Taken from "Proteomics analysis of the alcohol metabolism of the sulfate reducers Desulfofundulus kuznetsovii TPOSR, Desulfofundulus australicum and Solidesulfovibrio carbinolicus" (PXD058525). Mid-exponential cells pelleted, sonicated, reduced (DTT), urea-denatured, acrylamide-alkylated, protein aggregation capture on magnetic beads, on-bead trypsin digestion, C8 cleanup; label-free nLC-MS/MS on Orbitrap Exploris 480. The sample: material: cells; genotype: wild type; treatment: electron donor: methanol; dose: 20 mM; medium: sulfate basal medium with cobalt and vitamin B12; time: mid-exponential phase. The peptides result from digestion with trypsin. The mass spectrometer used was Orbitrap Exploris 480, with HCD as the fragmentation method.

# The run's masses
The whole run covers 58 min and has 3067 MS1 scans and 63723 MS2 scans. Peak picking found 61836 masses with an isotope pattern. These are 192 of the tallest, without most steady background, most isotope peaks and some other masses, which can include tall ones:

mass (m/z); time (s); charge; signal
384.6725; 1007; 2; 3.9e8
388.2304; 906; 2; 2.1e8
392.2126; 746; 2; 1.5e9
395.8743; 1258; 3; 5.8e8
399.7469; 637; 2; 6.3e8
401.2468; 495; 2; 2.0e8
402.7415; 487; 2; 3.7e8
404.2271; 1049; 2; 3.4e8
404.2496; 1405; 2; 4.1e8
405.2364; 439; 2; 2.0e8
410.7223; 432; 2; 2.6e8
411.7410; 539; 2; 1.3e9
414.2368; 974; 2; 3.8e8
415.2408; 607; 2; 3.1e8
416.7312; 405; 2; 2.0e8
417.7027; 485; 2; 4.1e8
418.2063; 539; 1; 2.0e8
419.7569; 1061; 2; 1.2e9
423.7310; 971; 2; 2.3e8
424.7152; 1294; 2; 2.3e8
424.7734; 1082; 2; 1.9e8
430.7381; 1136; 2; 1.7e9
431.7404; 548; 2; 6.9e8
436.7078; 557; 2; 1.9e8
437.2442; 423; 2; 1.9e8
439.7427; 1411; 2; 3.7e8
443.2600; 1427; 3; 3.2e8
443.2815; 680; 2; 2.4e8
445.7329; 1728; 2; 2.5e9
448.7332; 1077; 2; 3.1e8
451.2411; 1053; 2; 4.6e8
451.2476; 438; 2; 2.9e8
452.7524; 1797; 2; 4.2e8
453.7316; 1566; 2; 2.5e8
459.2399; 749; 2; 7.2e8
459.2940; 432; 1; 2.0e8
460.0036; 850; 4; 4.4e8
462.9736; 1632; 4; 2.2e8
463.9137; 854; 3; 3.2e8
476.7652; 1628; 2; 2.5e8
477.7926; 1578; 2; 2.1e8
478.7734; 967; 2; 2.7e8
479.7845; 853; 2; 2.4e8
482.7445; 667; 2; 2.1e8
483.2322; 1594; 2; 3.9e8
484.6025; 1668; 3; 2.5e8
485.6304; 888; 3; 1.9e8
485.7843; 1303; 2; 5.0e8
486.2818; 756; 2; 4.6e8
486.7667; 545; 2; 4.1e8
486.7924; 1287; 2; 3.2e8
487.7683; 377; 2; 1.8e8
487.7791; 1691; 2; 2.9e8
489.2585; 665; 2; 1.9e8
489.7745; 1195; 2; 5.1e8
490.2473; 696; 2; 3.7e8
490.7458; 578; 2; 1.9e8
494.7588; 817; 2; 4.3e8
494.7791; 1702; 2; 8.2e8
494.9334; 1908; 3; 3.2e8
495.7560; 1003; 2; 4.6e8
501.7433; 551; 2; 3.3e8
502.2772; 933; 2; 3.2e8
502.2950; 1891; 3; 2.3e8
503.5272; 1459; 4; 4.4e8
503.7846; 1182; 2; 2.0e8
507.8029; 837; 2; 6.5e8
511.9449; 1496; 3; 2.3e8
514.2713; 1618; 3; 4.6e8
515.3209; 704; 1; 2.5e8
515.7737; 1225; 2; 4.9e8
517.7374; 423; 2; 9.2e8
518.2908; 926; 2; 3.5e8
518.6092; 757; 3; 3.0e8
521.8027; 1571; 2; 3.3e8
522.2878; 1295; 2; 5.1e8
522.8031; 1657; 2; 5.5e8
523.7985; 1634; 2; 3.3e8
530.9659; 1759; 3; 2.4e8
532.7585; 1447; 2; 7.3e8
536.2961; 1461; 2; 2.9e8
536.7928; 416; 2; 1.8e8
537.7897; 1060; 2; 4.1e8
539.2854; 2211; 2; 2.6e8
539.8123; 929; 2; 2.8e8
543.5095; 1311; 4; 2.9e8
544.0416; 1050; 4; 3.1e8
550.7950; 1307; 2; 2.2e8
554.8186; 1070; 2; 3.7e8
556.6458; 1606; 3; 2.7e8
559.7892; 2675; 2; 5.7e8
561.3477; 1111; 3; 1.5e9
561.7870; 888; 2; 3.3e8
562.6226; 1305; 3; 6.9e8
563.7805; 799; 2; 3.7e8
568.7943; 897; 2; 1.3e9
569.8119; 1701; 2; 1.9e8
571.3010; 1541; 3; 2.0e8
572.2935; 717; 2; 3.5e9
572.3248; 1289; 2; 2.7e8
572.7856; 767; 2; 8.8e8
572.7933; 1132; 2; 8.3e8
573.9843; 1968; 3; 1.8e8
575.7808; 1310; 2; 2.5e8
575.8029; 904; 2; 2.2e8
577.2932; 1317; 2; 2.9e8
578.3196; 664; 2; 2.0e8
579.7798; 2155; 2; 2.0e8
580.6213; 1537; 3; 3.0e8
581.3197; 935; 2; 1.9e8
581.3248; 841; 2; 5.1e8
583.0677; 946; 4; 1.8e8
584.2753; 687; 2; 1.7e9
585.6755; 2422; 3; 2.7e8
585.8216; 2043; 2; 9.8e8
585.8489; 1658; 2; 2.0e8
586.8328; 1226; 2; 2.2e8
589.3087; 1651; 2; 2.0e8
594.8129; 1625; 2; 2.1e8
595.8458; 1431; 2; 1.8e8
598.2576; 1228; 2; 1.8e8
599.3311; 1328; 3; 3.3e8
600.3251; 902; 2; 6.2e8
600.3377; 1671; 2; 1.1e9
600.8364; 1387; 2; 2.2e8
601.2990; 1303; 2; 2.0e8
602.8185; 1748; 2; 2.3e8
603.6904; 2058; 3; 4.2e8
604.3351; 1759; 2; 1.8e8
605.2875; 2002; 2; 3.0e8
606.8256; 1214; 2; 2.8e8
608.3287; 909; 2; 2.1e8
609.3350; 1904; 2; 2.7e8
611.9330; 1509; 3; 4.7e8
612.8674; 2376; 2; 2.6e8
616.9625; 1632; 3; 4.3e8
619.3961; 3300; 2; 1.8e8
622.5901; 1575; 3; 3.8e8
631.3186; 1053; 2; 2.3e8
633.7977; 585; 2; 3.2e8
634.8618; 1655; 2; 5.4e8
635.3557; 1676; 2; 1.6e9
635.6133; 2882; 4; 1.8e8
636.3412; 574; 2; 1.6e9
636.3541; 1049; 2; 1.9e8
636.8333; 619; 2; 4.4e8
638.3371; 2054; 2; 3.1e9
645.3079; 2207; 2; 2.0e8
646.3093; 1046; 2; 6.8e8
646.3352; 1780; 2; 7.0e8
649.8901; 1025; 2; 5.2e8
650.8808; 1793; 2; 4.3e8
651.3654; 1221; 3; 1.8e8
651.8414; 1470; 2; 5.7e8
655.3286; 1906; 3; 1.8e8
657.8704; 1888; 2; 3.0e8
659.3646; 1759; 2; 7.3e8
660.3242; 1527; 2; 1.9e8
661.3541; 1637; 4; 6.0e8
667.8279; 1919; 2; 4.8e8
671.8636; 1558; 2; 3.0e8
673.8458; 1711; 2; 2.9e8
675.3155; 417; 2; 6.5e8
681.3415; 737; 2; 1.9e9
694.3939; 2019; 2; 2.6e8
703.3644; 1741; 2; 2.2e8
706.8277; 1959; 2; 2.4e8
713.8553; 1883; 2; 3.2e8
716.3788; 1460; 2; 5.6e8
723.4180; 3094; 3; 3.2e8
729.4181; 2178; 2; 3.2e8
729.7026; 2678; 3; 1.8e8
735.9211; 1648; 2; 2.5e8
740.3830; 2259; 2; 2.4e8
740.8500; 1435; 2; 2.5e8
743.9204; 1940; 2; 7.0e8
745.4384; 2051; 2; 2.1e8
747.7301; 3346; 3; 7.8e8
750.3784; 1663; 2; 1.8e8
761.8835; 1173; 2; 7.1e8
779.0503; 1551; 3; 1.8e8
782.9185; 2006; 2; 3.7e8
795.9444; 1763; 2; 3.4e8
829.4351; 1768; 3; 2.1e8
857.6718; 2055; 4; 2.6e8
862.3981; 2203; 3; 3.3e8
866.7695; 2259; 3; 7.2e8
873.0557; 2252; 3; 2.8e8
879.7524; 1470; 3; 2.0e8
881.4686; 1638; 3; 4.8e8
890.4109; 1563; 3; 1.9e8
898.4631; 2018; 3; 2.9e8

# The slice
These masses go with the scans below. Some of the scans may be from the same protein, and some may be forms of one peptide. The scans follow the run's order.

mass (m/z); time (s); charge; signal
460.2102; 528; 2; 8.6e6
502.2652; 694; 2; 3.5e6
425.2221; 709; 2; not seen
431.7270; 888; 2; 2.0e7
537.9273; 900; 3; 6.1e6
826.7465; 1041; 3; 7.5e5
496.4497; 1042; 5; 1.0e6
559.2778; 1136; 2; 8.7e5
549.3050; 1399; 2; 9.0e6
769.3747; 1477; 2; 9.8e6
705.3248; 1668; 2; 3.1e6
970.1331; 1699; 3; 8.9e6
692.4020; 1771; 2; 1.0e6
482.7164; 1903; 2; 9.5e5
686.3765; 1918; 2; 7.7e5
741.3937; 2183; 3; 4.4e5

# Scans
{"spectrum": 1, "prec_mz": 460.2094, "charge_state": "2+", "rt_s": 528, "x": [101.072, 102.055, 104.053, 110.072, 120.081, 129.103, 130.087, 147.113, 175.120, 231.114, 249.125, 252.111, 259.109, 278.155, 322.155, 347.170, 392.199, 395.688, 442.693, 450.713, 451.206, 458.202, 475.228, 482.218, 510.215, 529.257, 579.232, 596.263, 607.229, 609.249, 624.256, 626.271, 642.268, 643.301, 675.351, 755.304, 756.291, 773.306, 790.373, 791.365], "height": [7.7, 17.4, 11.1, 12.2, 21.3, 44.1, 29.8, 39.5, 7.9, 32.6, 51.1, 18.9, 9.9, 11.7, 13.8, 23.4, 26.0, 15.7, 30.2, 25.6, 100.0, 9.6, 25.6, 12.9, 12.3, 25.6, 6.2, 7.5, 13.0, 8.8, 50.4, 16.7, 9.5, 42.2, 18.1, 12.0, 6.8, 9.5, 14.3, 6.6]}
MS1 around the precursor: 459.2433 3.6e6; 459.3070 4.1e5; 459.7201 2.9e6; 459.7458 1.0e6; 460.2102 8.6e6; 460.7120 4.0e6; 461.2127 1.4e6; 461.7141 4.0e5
Peak identities: y1 +K 147.113; y2 +M 278.155; y3 +N 392.199; y4 +H 529.257; y5 +N 643.301; y5 2+ 322.155; y6 +F 790.373; y6 2+ 395.688; b5 642.268; b6 +M 773.306; y1-H2O 129.103; y1-NH3 130.087; y5-NH3 626.271; b2-H2O 259.109; b4-H2O 510.215; b5-H2O 624.256; b6-H2O 755.304; a1 102.055; a2 249.125; prec-H2O 2+ 451.206; int(NH) 252.111; Imm-M 104.053; Imm-H 110.072; Imm-F 120.081
Sequence: EFNHNMK - firm

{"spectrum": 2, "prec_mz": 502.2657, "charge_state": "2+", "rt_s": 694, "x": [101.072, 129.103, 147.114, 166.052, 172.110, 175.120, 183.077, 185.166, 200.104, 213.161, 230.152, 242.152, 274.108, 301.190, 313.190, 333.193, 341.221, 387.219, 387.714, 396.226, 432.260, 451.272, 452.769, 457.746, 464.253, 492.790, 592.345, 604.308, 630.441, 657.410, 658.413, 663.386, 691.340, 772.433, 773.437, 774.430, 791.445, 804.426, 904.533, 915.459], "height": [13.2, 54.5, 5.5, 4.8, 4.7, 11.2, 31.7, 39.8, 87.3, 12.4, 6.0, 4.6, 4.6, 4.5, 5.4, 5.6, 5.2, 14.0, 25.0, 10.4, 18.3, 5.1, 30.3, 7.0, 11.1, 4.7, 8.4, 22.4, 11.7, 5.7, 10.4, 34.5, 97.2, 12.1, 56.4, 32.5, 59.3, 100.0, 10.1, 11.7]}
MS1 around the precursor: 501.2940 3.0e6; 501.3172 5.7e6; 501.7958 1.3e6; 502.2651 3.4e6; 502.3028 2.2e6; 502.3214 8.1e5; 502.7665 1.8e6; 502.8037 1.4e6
Peak identities: y1 +R 175.120; y3 +AS 333.193; y4 +V 432.260; y6 +GD 604.308; y7 +S 691.340; y8 +I 804.426; b2 +AQ 200.104; b3 +I 313.190; y9-NH3 915.459; b2-NH3 183.077; a2 172.110; int(QI) 242.152; Imm-Q 101.072
Sequence: AQISGDVASR - firm
Another precursor seems to contribute: VLQAKYGPK (2+), giving y1 147.114; b2 213.161; y3 301.190; b3 341.221; y4 464.253; y5 592.345; y6 663.386; y7 791.445; y8 904.533

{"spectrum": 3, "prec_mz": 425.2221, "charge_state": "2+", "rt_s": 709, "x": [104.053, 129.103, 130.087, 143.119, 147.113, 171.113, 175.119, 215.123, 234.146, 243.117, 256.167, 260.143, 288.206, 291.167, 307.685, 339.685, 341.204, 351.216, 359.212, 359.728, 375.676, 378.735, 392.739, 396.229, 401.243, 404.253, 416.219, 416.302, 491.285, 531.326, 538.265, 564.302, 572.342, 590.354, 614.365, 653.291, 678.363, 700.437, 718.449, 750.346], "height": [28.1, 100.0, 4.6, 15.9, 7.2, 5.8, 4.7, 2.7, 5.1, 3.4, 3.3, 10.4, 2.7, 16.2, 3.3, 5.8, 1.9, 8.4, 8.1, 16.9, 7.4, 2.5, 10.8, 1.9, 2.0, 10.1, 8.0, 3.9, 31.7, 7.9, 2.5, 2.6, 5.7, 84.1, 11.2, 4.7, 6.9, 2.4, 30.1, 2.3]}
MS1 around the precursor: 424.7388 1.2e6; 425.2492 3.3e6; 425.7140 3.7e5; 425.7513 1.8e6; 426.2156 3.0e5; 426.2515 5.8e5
Peak identities: -
Sequence: unidentified
Several fragments fit a peptide of similar m/z: MKVSIGSK (2+), giving y1 147.113; y2 234.146; b2 260.143; y3 291.167; b3 359.212; y4 404.253; y5 491.285; y6 590.354; y7 718.449

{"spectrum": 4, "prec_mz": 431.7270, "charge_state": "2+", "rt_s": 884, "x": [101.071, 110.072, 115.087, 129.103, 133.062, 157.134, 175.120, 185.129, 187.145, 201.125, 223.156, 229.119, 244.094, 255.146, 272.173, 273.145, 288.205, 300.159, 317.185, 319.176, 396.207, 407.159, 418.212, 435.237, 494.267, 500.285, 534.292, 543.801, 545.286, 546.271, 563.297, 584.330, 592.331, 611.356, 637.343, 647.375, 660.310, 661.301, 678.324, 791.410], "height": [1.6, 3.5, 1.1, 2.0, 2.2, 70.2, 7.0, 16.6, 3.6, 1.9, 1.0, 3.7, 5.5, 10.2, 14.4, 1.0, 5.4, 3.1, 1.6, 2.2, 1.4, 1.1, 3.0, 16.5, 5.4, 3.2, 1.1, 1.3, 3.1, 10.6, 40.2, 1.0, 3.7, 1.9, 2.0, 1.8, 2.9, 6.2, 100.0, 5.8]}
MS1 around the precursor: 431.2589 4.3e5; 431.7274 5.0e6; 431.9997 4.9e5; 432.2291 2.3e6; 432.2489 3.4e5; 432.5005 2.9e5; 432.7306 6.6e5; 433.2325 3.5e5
Peak identities: y1 +R 175.120; y2 +P 272.173; y3 +Y 435.237; y4 +Q 563.297; y5 +D 678.324; y6 +L 791.410; y6 2+ 396.207; b2 +AL 185.129; b3 +D 300.159; y2-NH3 255.146; y3-NH3 418.212; y4-H2O 545.286; y4-NH3 546.271; y5-H2O 660.310; y5-NH3 661.301; a2 157.134; int(LD-CO) 201.125; int(LD) 229.119; int(DQ) 244.094; int(DQY) 407.159; Imm-Q 101.071
Sequence: ALDQYPR - firm

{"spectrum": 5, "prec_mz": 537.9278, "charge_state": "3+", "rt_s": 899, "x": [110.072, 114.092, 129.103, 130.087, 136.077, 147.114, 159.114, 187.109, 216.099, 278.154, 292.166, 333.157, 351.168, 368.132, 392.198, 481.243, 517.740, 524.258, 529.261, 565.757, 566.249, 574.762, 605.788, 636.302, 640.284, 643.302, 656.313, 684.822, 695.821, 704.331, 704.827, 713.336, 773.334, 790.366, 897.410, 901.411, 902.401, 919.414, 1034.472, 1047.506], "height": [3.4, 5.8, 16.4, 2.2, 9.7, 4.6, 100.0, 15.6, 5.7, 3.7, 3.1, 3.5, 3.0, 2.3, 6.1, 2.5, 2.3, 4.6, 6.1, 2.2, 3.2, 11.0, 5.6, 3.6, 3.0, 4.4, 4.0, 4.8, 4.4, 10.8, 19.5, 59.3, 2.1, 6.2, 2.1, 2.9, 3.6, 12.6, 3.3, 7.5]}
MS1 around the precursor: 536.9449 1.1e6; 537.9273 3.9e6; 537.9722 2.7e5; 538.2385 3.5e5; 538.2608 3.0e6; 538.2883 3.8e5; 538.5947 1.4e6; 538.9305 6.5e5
Compared with scan 1, this peptide measures about 692.36 Da heavier. Recurring here: that scan's y1, y2, y3, y4, y5 and y6.
Peak identities: y1 +K 147.114; y2 +M 278.154; y3 +N 392.198; y4 +H 529.261; y5 +N 643.302; y6 +F 790.366; y7 +E 919.414; y8 +K 1047.506; y8 2+ 524.258; y9 2+ +Y 605.788; y10 2+ +T 656.313; y11 2+ +G 684.822; y12 2+ +G 713.336; b2 +SV 187.109; y1-H2O 129.103; y1-NH3 130.087; y6-NH3 773.334; y7-H2O 901.411; y12-H2O 2+ 704.331; y12-NH3 2+ 704.827; a2 159.114; int(GGT) 216.099; int(YK) 292.166; Imm-H 110.072; Imm-Y 136.077
Sequence: SVGGTYKEFNHNMK - firm

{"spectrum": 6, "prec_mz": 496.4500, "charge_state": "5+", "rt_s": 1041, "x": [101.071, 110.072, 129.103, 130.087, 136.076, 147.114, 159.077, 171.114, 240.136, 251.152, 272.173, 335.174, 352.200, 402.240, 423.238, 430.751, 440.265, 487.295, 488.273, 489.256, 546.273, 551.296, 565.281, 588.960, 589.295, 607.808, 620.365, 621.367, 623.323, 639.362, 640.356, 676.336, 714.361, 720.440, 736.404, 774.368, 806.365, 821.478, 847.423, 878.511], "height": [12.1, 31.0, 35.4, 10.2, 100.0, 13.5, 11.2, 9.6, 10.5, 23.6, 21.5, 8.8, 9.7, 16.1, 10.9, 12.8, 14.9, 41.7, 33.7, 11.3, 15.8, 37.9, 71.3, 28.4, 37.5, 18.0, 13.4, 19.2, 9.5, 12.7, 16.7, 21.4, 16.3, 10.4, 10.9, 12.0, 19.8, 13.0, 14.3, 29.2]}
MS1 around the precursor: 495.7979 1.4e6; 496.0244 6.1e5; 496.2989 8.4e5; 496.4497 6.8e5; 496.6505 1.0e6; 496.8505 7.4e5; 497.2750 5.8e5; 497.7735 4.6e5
Peak identities: y1 +K 147.114; y6 639.362; y10 2+ 607.808; y11 2+ +H 676.336; y14 3+ +GDL 546.273; y15 2+ +G 847.423; y15 3+ 565.281; y16 3+ +A 588.960; b2 +LH 251.152; b3 +T 352.200; b4 +A 423.238; b5 +Q 551.296; b6 +Y 714.361; y1-H2O 129.103; y1-NH3 130.087; Imm-Q 101.071; Imm-H 110.072; Imm-Y 136.076; y16 3+ 13C 589.295
Sequence: LHTAQYAGGDLHFYQHHQVGAK - firm

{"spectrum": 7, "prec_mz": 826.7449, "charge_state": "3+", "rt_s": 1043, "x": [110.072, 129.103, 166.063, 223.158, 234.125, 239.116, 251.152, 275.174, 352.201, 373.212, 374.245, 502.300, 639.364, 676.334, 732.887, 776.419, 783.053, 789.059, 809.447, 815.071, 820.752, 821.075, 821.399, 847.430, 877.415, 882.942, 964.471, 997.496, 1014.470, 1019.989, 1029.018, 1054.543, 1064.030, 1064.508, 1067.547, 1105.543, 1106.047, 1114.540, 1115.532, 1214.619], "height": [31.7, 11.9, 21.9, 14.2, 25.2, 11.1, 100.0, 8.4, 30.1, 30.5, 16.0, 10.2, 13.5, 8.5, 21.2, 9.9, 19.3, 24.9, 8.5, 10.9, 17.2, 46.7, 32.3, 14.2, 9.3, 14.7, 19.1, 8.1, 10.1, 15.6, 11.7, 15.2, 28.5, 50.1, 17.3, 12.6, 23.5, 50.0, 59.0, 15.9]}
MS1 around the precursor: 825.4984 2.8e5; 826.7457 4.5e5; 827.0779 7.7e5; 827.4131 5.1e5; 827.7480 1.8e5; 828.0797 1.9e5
Same neutral mass as scan 6, at another charge and at about the same time. The peaks in common include scan 6's b2, b3, y6, y11 2+ and y15 2+.
Peak identities: y3 +GAK 275.174; y4 +V 374.245; y5 +Q 502.300; y6 +H 639.364; y7 +H 776.419; y9 +YQ 1067.547; y10 +F 1214.619; y11 2+ +H 676.334; y12 2+ +L 732.887; y15 2+ +GGD 847.430; y16 2+ +A 882.942; y17 2+ +Y 964.471; y19 2+ +AQ 1064.030; y20 2+ +T 1114.540; b2 +LH 251.152; b3 +T 352.201; b10 1014.470; y1-H2O 129.103; y18-NH3 2+ 1019.989; y20-H2O 2+ 1105.543; y20-NH3 2+ 1106.047; a2 223.158; prec-H2O 3+ 820.752; prec-NH3 3+ 821.075; int(HT) 239.116; Imm-H 110.072
Sequence: LHTAQYAGGDLHFYQHHQVGAK - firm

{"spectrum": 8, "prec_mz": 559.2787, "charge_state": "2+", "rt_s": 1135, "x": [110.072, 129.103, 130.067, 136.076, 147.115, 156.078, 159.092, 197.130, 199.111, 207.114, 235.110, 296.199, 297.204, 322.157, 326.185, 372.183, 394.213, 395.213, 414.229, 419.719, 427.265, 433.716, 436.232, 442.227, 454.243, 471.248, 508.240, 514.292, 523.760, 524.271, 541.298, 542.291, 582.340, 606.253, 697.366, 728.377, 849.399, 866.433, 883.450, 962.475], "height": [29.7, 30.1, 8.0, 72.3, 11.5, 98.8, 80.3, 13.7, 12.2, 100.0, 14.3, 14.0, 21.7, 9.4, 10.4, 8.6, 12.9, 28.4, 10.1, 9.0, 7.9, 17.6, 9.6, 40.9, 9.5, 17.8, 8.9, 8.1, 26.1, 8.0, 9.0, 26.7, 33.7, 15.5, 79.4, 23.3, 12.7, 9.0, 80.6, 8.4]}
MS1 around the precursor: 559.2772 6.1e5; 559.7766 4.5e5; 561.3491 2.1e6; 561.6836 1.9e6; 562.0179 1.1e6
Peak identities: y1 +H 156.078; y3 +GL 326.185; y4 +Q 454.243; y5 +K 582.340; y6 +D 697.366; y7 +W 883.450; y7 2+ 442.227; y8 2+ +Y 523.760; b2 +AY 235.110; b7 849.399; b8 +L 962.475; y4-H2O 436.232; y7-NH3 866.433; y7-NH3 2+ 433.716; a2 207.114; Imm-H 110.072; Imm-Y 136.076; Imm-W 159.092
Sequence: AYWDKQGLH - firm

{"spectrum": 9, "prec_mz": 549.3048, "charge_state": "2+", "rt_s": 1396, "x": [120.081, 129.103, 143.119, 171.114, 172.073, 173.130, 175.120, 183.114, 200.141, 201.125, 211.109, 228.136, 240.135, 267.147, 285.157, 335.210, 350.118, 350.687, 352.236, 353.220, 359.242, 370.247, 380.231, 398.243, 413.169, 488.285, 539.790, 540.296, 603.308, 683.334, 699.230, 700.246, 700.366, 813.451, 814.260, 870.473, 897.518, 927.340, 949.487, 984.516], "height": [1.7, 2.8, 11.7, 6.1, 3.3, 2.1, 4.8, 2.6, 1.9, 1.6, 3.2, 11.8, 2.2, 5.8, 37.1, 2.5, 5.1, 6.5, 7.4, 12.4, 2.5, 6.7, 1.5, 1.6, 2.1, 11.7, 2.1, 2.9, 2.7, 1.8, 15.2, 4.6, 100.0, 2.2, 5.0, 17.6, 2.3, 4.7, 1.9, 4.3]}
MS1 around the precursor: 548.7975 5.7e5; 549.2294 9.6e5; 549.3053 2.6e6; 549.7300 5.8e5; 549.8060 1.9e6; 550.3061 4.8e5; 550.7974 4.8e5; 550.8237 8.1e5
Peak identities: y1 +R 175.120; y3 +AI 359.242; y4 +E 488.285; y5 +D 603.308; y6 +P 700.366; y6 2+ 350.687; y7 +I 813.451; y8 +G 870.473; y9 +N 984.516; b2 +LN 228.136; b3 +G 285.157; b4 +I 398.243; y6-NH3 683.334; b2-NH3 211.109; b3-H2O 267.147; b4-H2O 380.231; a2 200.141; a4 370.247; prec-H2O 2+ 540.296; int(GI-CO) 143.119; int(GI) 171.114; int(NG) 172.073; int(PDEA) 413.169
Sequence: LNGIPDEAIR - firm

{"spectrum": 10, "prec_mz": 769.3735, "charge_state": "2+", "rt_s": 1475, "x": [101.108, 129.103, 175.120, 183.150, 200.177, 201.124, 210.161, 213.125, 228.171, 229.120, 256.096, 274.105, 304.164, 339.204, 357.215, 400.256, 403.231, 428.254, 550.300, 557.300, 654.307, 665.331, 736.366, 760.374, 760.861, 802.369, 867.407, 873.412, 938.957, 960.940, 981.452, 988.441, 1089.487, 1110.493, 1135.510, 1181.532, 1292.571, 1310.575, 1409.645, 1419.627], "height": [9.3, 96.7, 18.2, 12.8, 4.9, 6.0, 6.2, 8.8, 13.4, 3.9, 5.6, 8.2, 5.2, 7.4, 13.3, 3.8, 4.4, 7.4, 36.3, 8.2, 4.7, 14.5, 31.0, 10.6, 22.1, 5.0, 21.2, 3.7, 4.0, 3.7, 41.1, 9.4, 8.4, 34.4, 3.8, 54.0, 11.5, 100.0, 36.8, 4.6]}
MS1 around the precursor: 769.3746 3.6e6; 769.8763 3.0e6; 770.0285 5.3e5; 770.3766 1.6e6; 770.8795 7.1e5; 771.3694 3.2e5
Peak identities: y1 +R 175.120; y2 +E 304.164; y3 +V 403.231; y4 +F 550.300; y5 +D 665.331; y6 +A 736.366; y7 +M 867.407; y8 +N 981.452; y9 +E 1110.493; y10 +A 1181.532; y11 +E 1310.575; y12 +V 1409.645; b2 +KV 228.171; b3 +E 357.215; b4 +A 428.254; b5 +E 557.300; b8 +NMA 873.412; b9 +D 988.441; b10 +F 1135.510; y11-H2O 1292.571; b2-H2O 210.161; b3-H2O 339.204; b6-NH3 654.307; a1 101.108; a2 200.177; a4 400.256; prec-H2O 2+ 760.374; prec-NH3 2+ 760.861; int(VE-CO) 201.124; int(VE) 229.120
Sequence: KVEAENMADFVER - firm

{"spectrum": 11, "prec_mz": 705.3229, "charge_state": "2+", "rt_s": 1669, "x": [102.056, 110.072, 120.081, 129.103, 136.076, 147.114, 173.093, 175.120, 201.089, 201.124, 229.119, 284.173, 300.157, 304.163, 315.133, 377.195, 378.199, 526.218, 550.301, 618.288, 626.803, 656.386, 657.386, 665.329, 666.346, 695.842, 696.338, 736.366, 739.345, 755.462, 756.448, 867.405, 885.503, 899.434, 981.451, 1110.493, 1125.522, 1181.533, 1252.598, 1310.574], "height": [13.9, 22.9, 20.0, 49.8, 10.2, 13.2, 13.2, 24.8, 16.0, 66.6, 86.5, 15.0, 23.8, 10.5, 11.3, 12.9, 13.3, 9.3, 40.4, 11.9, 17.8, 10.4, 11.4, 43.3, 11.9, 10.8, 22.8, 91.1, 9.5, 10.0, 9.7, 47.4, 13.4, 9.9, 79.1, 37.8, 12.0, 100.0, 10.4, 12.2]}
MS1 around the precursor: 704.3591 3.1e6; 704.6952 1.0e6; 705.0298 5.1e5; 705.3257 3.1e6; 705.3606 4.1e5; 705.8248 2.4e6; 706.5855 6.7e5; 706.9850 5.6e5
Relative to scan 10, the neutral mass is about 128.10 Da lighter. The peaks in common include scan 10's y4, y5, y6, y7, y8, y9, y10 and y11. Moved by the same mass: that scan's b3 to 229.119 (b2 here), b4 to 300.157 (b3 here).
Peak identities: y1 +R 175.120; y2 +E 304.163; y4 +FV 550.301; y5 +D 665.329; y6 +A 736.366; y7 +M 867.405; y8 +N 981.451; y9 +E 1110.493; y10 +A 1181.533; y11 +E 1310.574; b2 +VE 229.119; b3 +A 300.157; b5-NH3 526.218; a2 201.124; int(EA-CO) 173.093; int(EA) 201.089; int(AEN) 315.133; Imm-E 102.056; Imm-F 120.081
Sequence: VEAENMADFVER - firm

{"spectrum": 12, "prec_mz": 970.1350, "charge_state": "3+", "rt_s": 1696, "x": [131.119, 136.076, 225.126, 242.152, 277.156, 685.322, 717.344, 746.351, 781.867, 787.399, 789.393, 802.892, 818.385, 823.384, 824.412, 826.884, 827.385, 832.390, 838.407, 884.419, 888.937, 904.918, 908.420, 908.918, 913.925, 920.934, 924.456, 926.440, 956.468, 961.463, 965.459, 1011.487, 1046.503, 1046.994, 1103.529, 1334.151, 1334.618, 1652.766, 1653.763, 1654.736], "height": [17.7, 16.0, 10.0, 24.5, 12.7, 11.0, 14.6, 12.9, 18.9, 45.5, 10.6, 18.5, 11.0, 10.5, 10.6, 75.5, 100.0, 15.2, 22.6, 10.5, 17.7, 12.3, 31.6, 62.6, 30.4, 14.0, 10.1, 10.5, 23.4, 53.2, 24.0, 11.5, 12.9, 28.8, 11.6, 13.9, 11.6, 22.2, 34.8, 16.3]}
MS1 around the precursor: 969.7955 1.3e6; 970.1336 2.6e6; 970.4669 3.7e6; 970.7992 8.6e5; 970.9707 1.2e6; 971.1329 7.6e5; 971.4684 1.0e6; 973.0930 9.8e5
Peak identities: y7 787.399; y8 +H 924.456; y9 +S 1011.487; y13 2+ 685.322; y16 +PAD 1652.766; y16 2+ 826.884; y17 2+ +Y 908.420; y19 2+ +YL 1046.503; b2 +LQ 242.152; y16-NH3 2+ 818.385; b2-NH3 225.126; b9-H2O 961.463; Imm-Y 136.076; y16 2+ 13C 827.385; y17 2+ 13C 908.918; y16 13C 1653.763
Sequence: LQSGDTTLYLYPADTADASHPEESVAR at M+1 - good

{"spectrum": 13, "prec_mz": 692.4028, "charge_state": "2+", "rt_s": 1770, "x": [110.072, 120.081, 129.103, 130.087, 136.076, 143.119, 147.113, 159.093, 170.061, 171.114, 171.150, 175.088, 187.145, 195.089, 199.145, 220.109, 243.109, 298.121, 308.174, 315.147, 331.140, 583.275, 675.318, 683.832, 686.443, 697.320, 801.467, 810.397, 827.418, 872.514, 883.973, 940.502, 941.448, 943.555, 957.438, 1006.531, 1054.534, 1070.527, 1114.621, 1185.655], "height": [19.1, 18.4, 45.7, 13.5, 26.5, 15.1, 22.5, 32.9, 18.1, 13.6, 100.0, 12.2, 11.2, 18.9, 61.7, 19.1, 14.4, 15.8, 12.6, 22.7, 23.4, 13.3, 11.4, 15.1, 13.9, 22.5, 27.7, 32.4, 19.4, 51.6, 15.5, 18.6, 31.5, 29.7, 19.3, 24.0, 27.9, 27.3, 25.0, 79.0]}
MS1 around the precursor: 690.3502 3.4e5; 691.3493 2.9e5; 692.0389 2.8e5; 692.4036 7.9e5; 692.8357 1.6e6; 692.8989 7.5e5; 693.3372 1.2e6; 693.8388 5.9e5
Peak identities: y1 +K 147.113; y6 686.443; y7 +D 801.467; y8 +A 872.514; y9 +A 943.555; y11 +GN 1114.621; y12 +A 1185.655; b2 +VV 199.145; y1-H2O 129.103; y1-NH3 130.087; a2 171.150; int(VA-CO) 143.119; int(VA) 171.114; int(AGN) 243.109
Sequence: VVAGNAADLDVLVK - firm
Another precursor seems to contribute: WQIM(ox)INGESYK (2+), giving b2 315.147; y5 583.275; y6 697.320; y8 957.438; y9 1070.527

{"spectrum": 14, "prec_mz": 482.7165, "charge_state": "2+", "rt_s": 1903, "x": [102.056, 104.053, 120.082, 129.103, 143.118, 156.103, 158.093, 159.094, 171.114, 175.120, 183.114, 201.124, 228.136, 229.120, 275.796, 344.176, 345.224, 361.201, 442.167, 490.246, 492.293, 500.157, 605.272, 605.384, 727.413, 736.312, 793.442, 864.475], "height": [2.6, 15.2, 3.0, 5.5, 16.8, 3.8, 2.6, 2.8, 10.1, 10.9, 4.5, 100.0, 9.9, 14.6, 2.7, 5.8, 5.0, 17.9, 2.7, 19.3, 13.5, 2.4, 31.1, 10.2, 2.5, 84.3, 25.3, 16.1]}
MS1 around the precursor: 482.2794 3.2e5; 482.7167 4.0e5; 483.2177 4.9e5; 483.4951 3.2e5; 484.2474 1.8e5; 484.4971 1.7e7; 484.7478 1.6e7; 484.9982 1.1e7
Peak identities: y1 +R 175.120; y2 +W 361.201; y3 +E 490.246; y4 +D 605.272; y5 +M 736.312; b2 +DI 229.120; y1-NH3 158.093; y2-NH3 344.176; a2 201.124; Imm-E 102.056; Imm-M 104.053; Imm-W 159.094
Sequence: DIMDEWR - firm

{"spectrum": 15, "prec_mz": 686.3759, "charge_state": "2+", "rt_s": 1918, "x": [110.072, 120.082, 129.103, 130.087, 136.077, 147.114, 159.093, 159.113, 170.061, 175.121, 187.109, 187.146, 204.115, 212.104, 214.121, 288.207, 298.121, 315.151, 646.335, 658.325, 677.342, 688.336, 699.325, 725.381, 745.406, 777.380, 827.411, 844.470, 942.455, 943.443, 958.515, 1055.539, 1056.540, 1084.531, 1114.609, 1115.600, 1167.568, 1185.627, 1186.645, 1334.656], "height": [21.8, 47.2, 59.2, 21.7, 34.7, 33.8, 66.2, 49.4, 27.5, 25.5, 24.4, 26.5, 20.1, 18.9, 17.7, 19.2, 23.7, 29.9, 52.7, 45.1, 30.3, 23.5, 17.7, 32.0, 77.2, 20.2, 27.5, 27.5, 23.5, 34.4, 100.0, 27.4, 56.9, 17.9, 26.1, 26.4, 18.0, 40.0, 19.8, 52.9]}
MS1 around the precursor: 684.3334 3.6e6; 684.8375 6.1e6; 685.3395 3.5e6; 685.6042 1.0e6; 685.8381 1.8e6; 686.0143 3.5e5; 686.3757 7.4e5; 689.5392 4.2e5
Peak identities: y1 +R 175.121; y5 646.335; y6 +V 745.406; y7 +V 844.470; y8 +N 958.515; y10 +GV 1114.609; b2 +SV 187.109; a2 159.113; Imm-W 159.093
Sequence: SVAGVNVVGVWER - firm

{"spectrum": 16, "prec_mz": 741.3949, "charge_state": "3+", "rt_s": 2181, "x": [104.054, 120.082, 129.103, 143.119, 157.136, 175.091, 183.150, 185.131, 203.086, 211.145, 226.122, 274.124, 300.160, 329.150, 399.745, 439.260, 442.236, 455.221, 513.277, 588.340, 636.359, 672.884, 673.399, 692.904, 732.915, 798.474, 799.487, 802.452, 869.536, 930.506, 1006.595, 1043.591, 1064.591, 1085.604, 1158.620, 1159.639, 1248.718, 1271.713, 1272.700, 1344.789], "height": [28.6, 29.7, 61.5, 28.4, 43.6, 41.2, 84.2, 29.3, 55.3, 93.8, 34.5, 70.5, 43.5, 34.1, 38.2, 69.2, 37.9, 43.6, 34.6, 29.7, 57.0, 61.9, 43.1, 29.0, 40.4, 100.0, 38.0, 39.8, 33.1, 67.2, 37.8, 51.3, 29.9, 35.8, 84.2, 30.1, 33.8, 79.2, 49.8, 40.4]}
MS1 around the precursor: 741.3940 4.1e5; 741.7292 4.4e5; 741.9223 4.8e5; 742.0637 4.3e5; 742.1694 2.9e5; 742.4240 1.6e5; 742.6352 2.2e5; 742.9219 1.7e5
Peak identities: y5 588.340; y7 2+ +PL 399.745; y10 +TDA 1085.604; b2 +AL 185.131; b3 +D 300.160; b5 +AA 442.236; b6 +A 513.277; y1-H2O 129.103; a2 157.136
Sequence: ALDAAAPELDVATDAPLAEIQK - good

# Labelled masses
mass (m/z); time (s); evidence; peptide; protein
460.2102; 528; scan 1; EFNHNMK; HD family phosphohydrolase (A0A4P6HF39)
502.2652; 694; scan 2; AQISGDVASR; HD family phosphohydrolase (A0A4P6HF39)
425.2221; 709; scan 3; not assigned; -
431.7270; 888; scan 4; ALDQYPR; HD family phosphohydrolase (A0A4P6HF39)
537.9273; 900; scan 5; SVGGTYKEFNHNMK; HD family phosphohydrolase (A0A4P6HF39)
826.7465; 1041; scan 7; LHTAQYAGGDLHFYQHHQVGAK; HD family phosphohydrolase (A0A4P6HF39)
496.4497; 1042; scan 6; LHTAQYAGGDLHFYQHHQVGAK; HD family phosphohydrolase (A0A4P6HF39)
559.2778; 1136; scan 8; AYWDKQGLH; HD family phosphohydrolase (A0A4P6HF39)
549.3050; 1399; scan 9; LNGIPDEAIR; HD family phosphohydrolase (A0A4P6HF39)
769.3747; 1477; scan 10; KVEAENMADFVER; HD family phosphohydrolase (A0A4P6HF39)
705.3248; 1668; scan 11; VEAENMADFVER; HD family phosphohydrolase (A0A4P6HF39)
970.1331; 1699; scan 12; LQSGDTTLYLYPADTADASHPEESVAR at M+1; HD family phosphohydrolase (A0A4P6HF39)
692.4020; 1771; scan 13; VVAGNAADLDVLVK; Potassium transporter TrkA (A0A4P6HGB6)
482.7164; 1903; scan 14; DIMDEWR; HD family phosphohydrolase (A0A4P6HF39)
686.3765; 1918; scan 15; SVAGVNVVGVWER; Potassium transporter TrkA (A0A4P6HGB6)
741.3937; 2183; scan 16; ALDAAAPELDVATDAPLAEIQK; HD family phosphohydrolase (A0A4P6HF39)

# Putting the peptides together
- Scans 1, 2, 4, 5, 6, 7, 8, 9, 10, 11, 12, 14 and 16: 12 peptides of HD family phosphohydrolase (C3Y92_00340, A0A4P6HF39, Solidesulfovibrio carbinolicus). These scans cover residues 33-54, 71-97, 141-150, 193-212, 277-298, 341-347, 358-371, 414-423 and 432-440 of its 440 residues.
- Scans 13 and 15: 2 peptides of Potassium transporter TrkA (C3Y92_02525, A0A4P6HGB6, Solidesulfovibrio carbinolicus). These scans cover residues 299-311 and 394-407 of its 567 residues.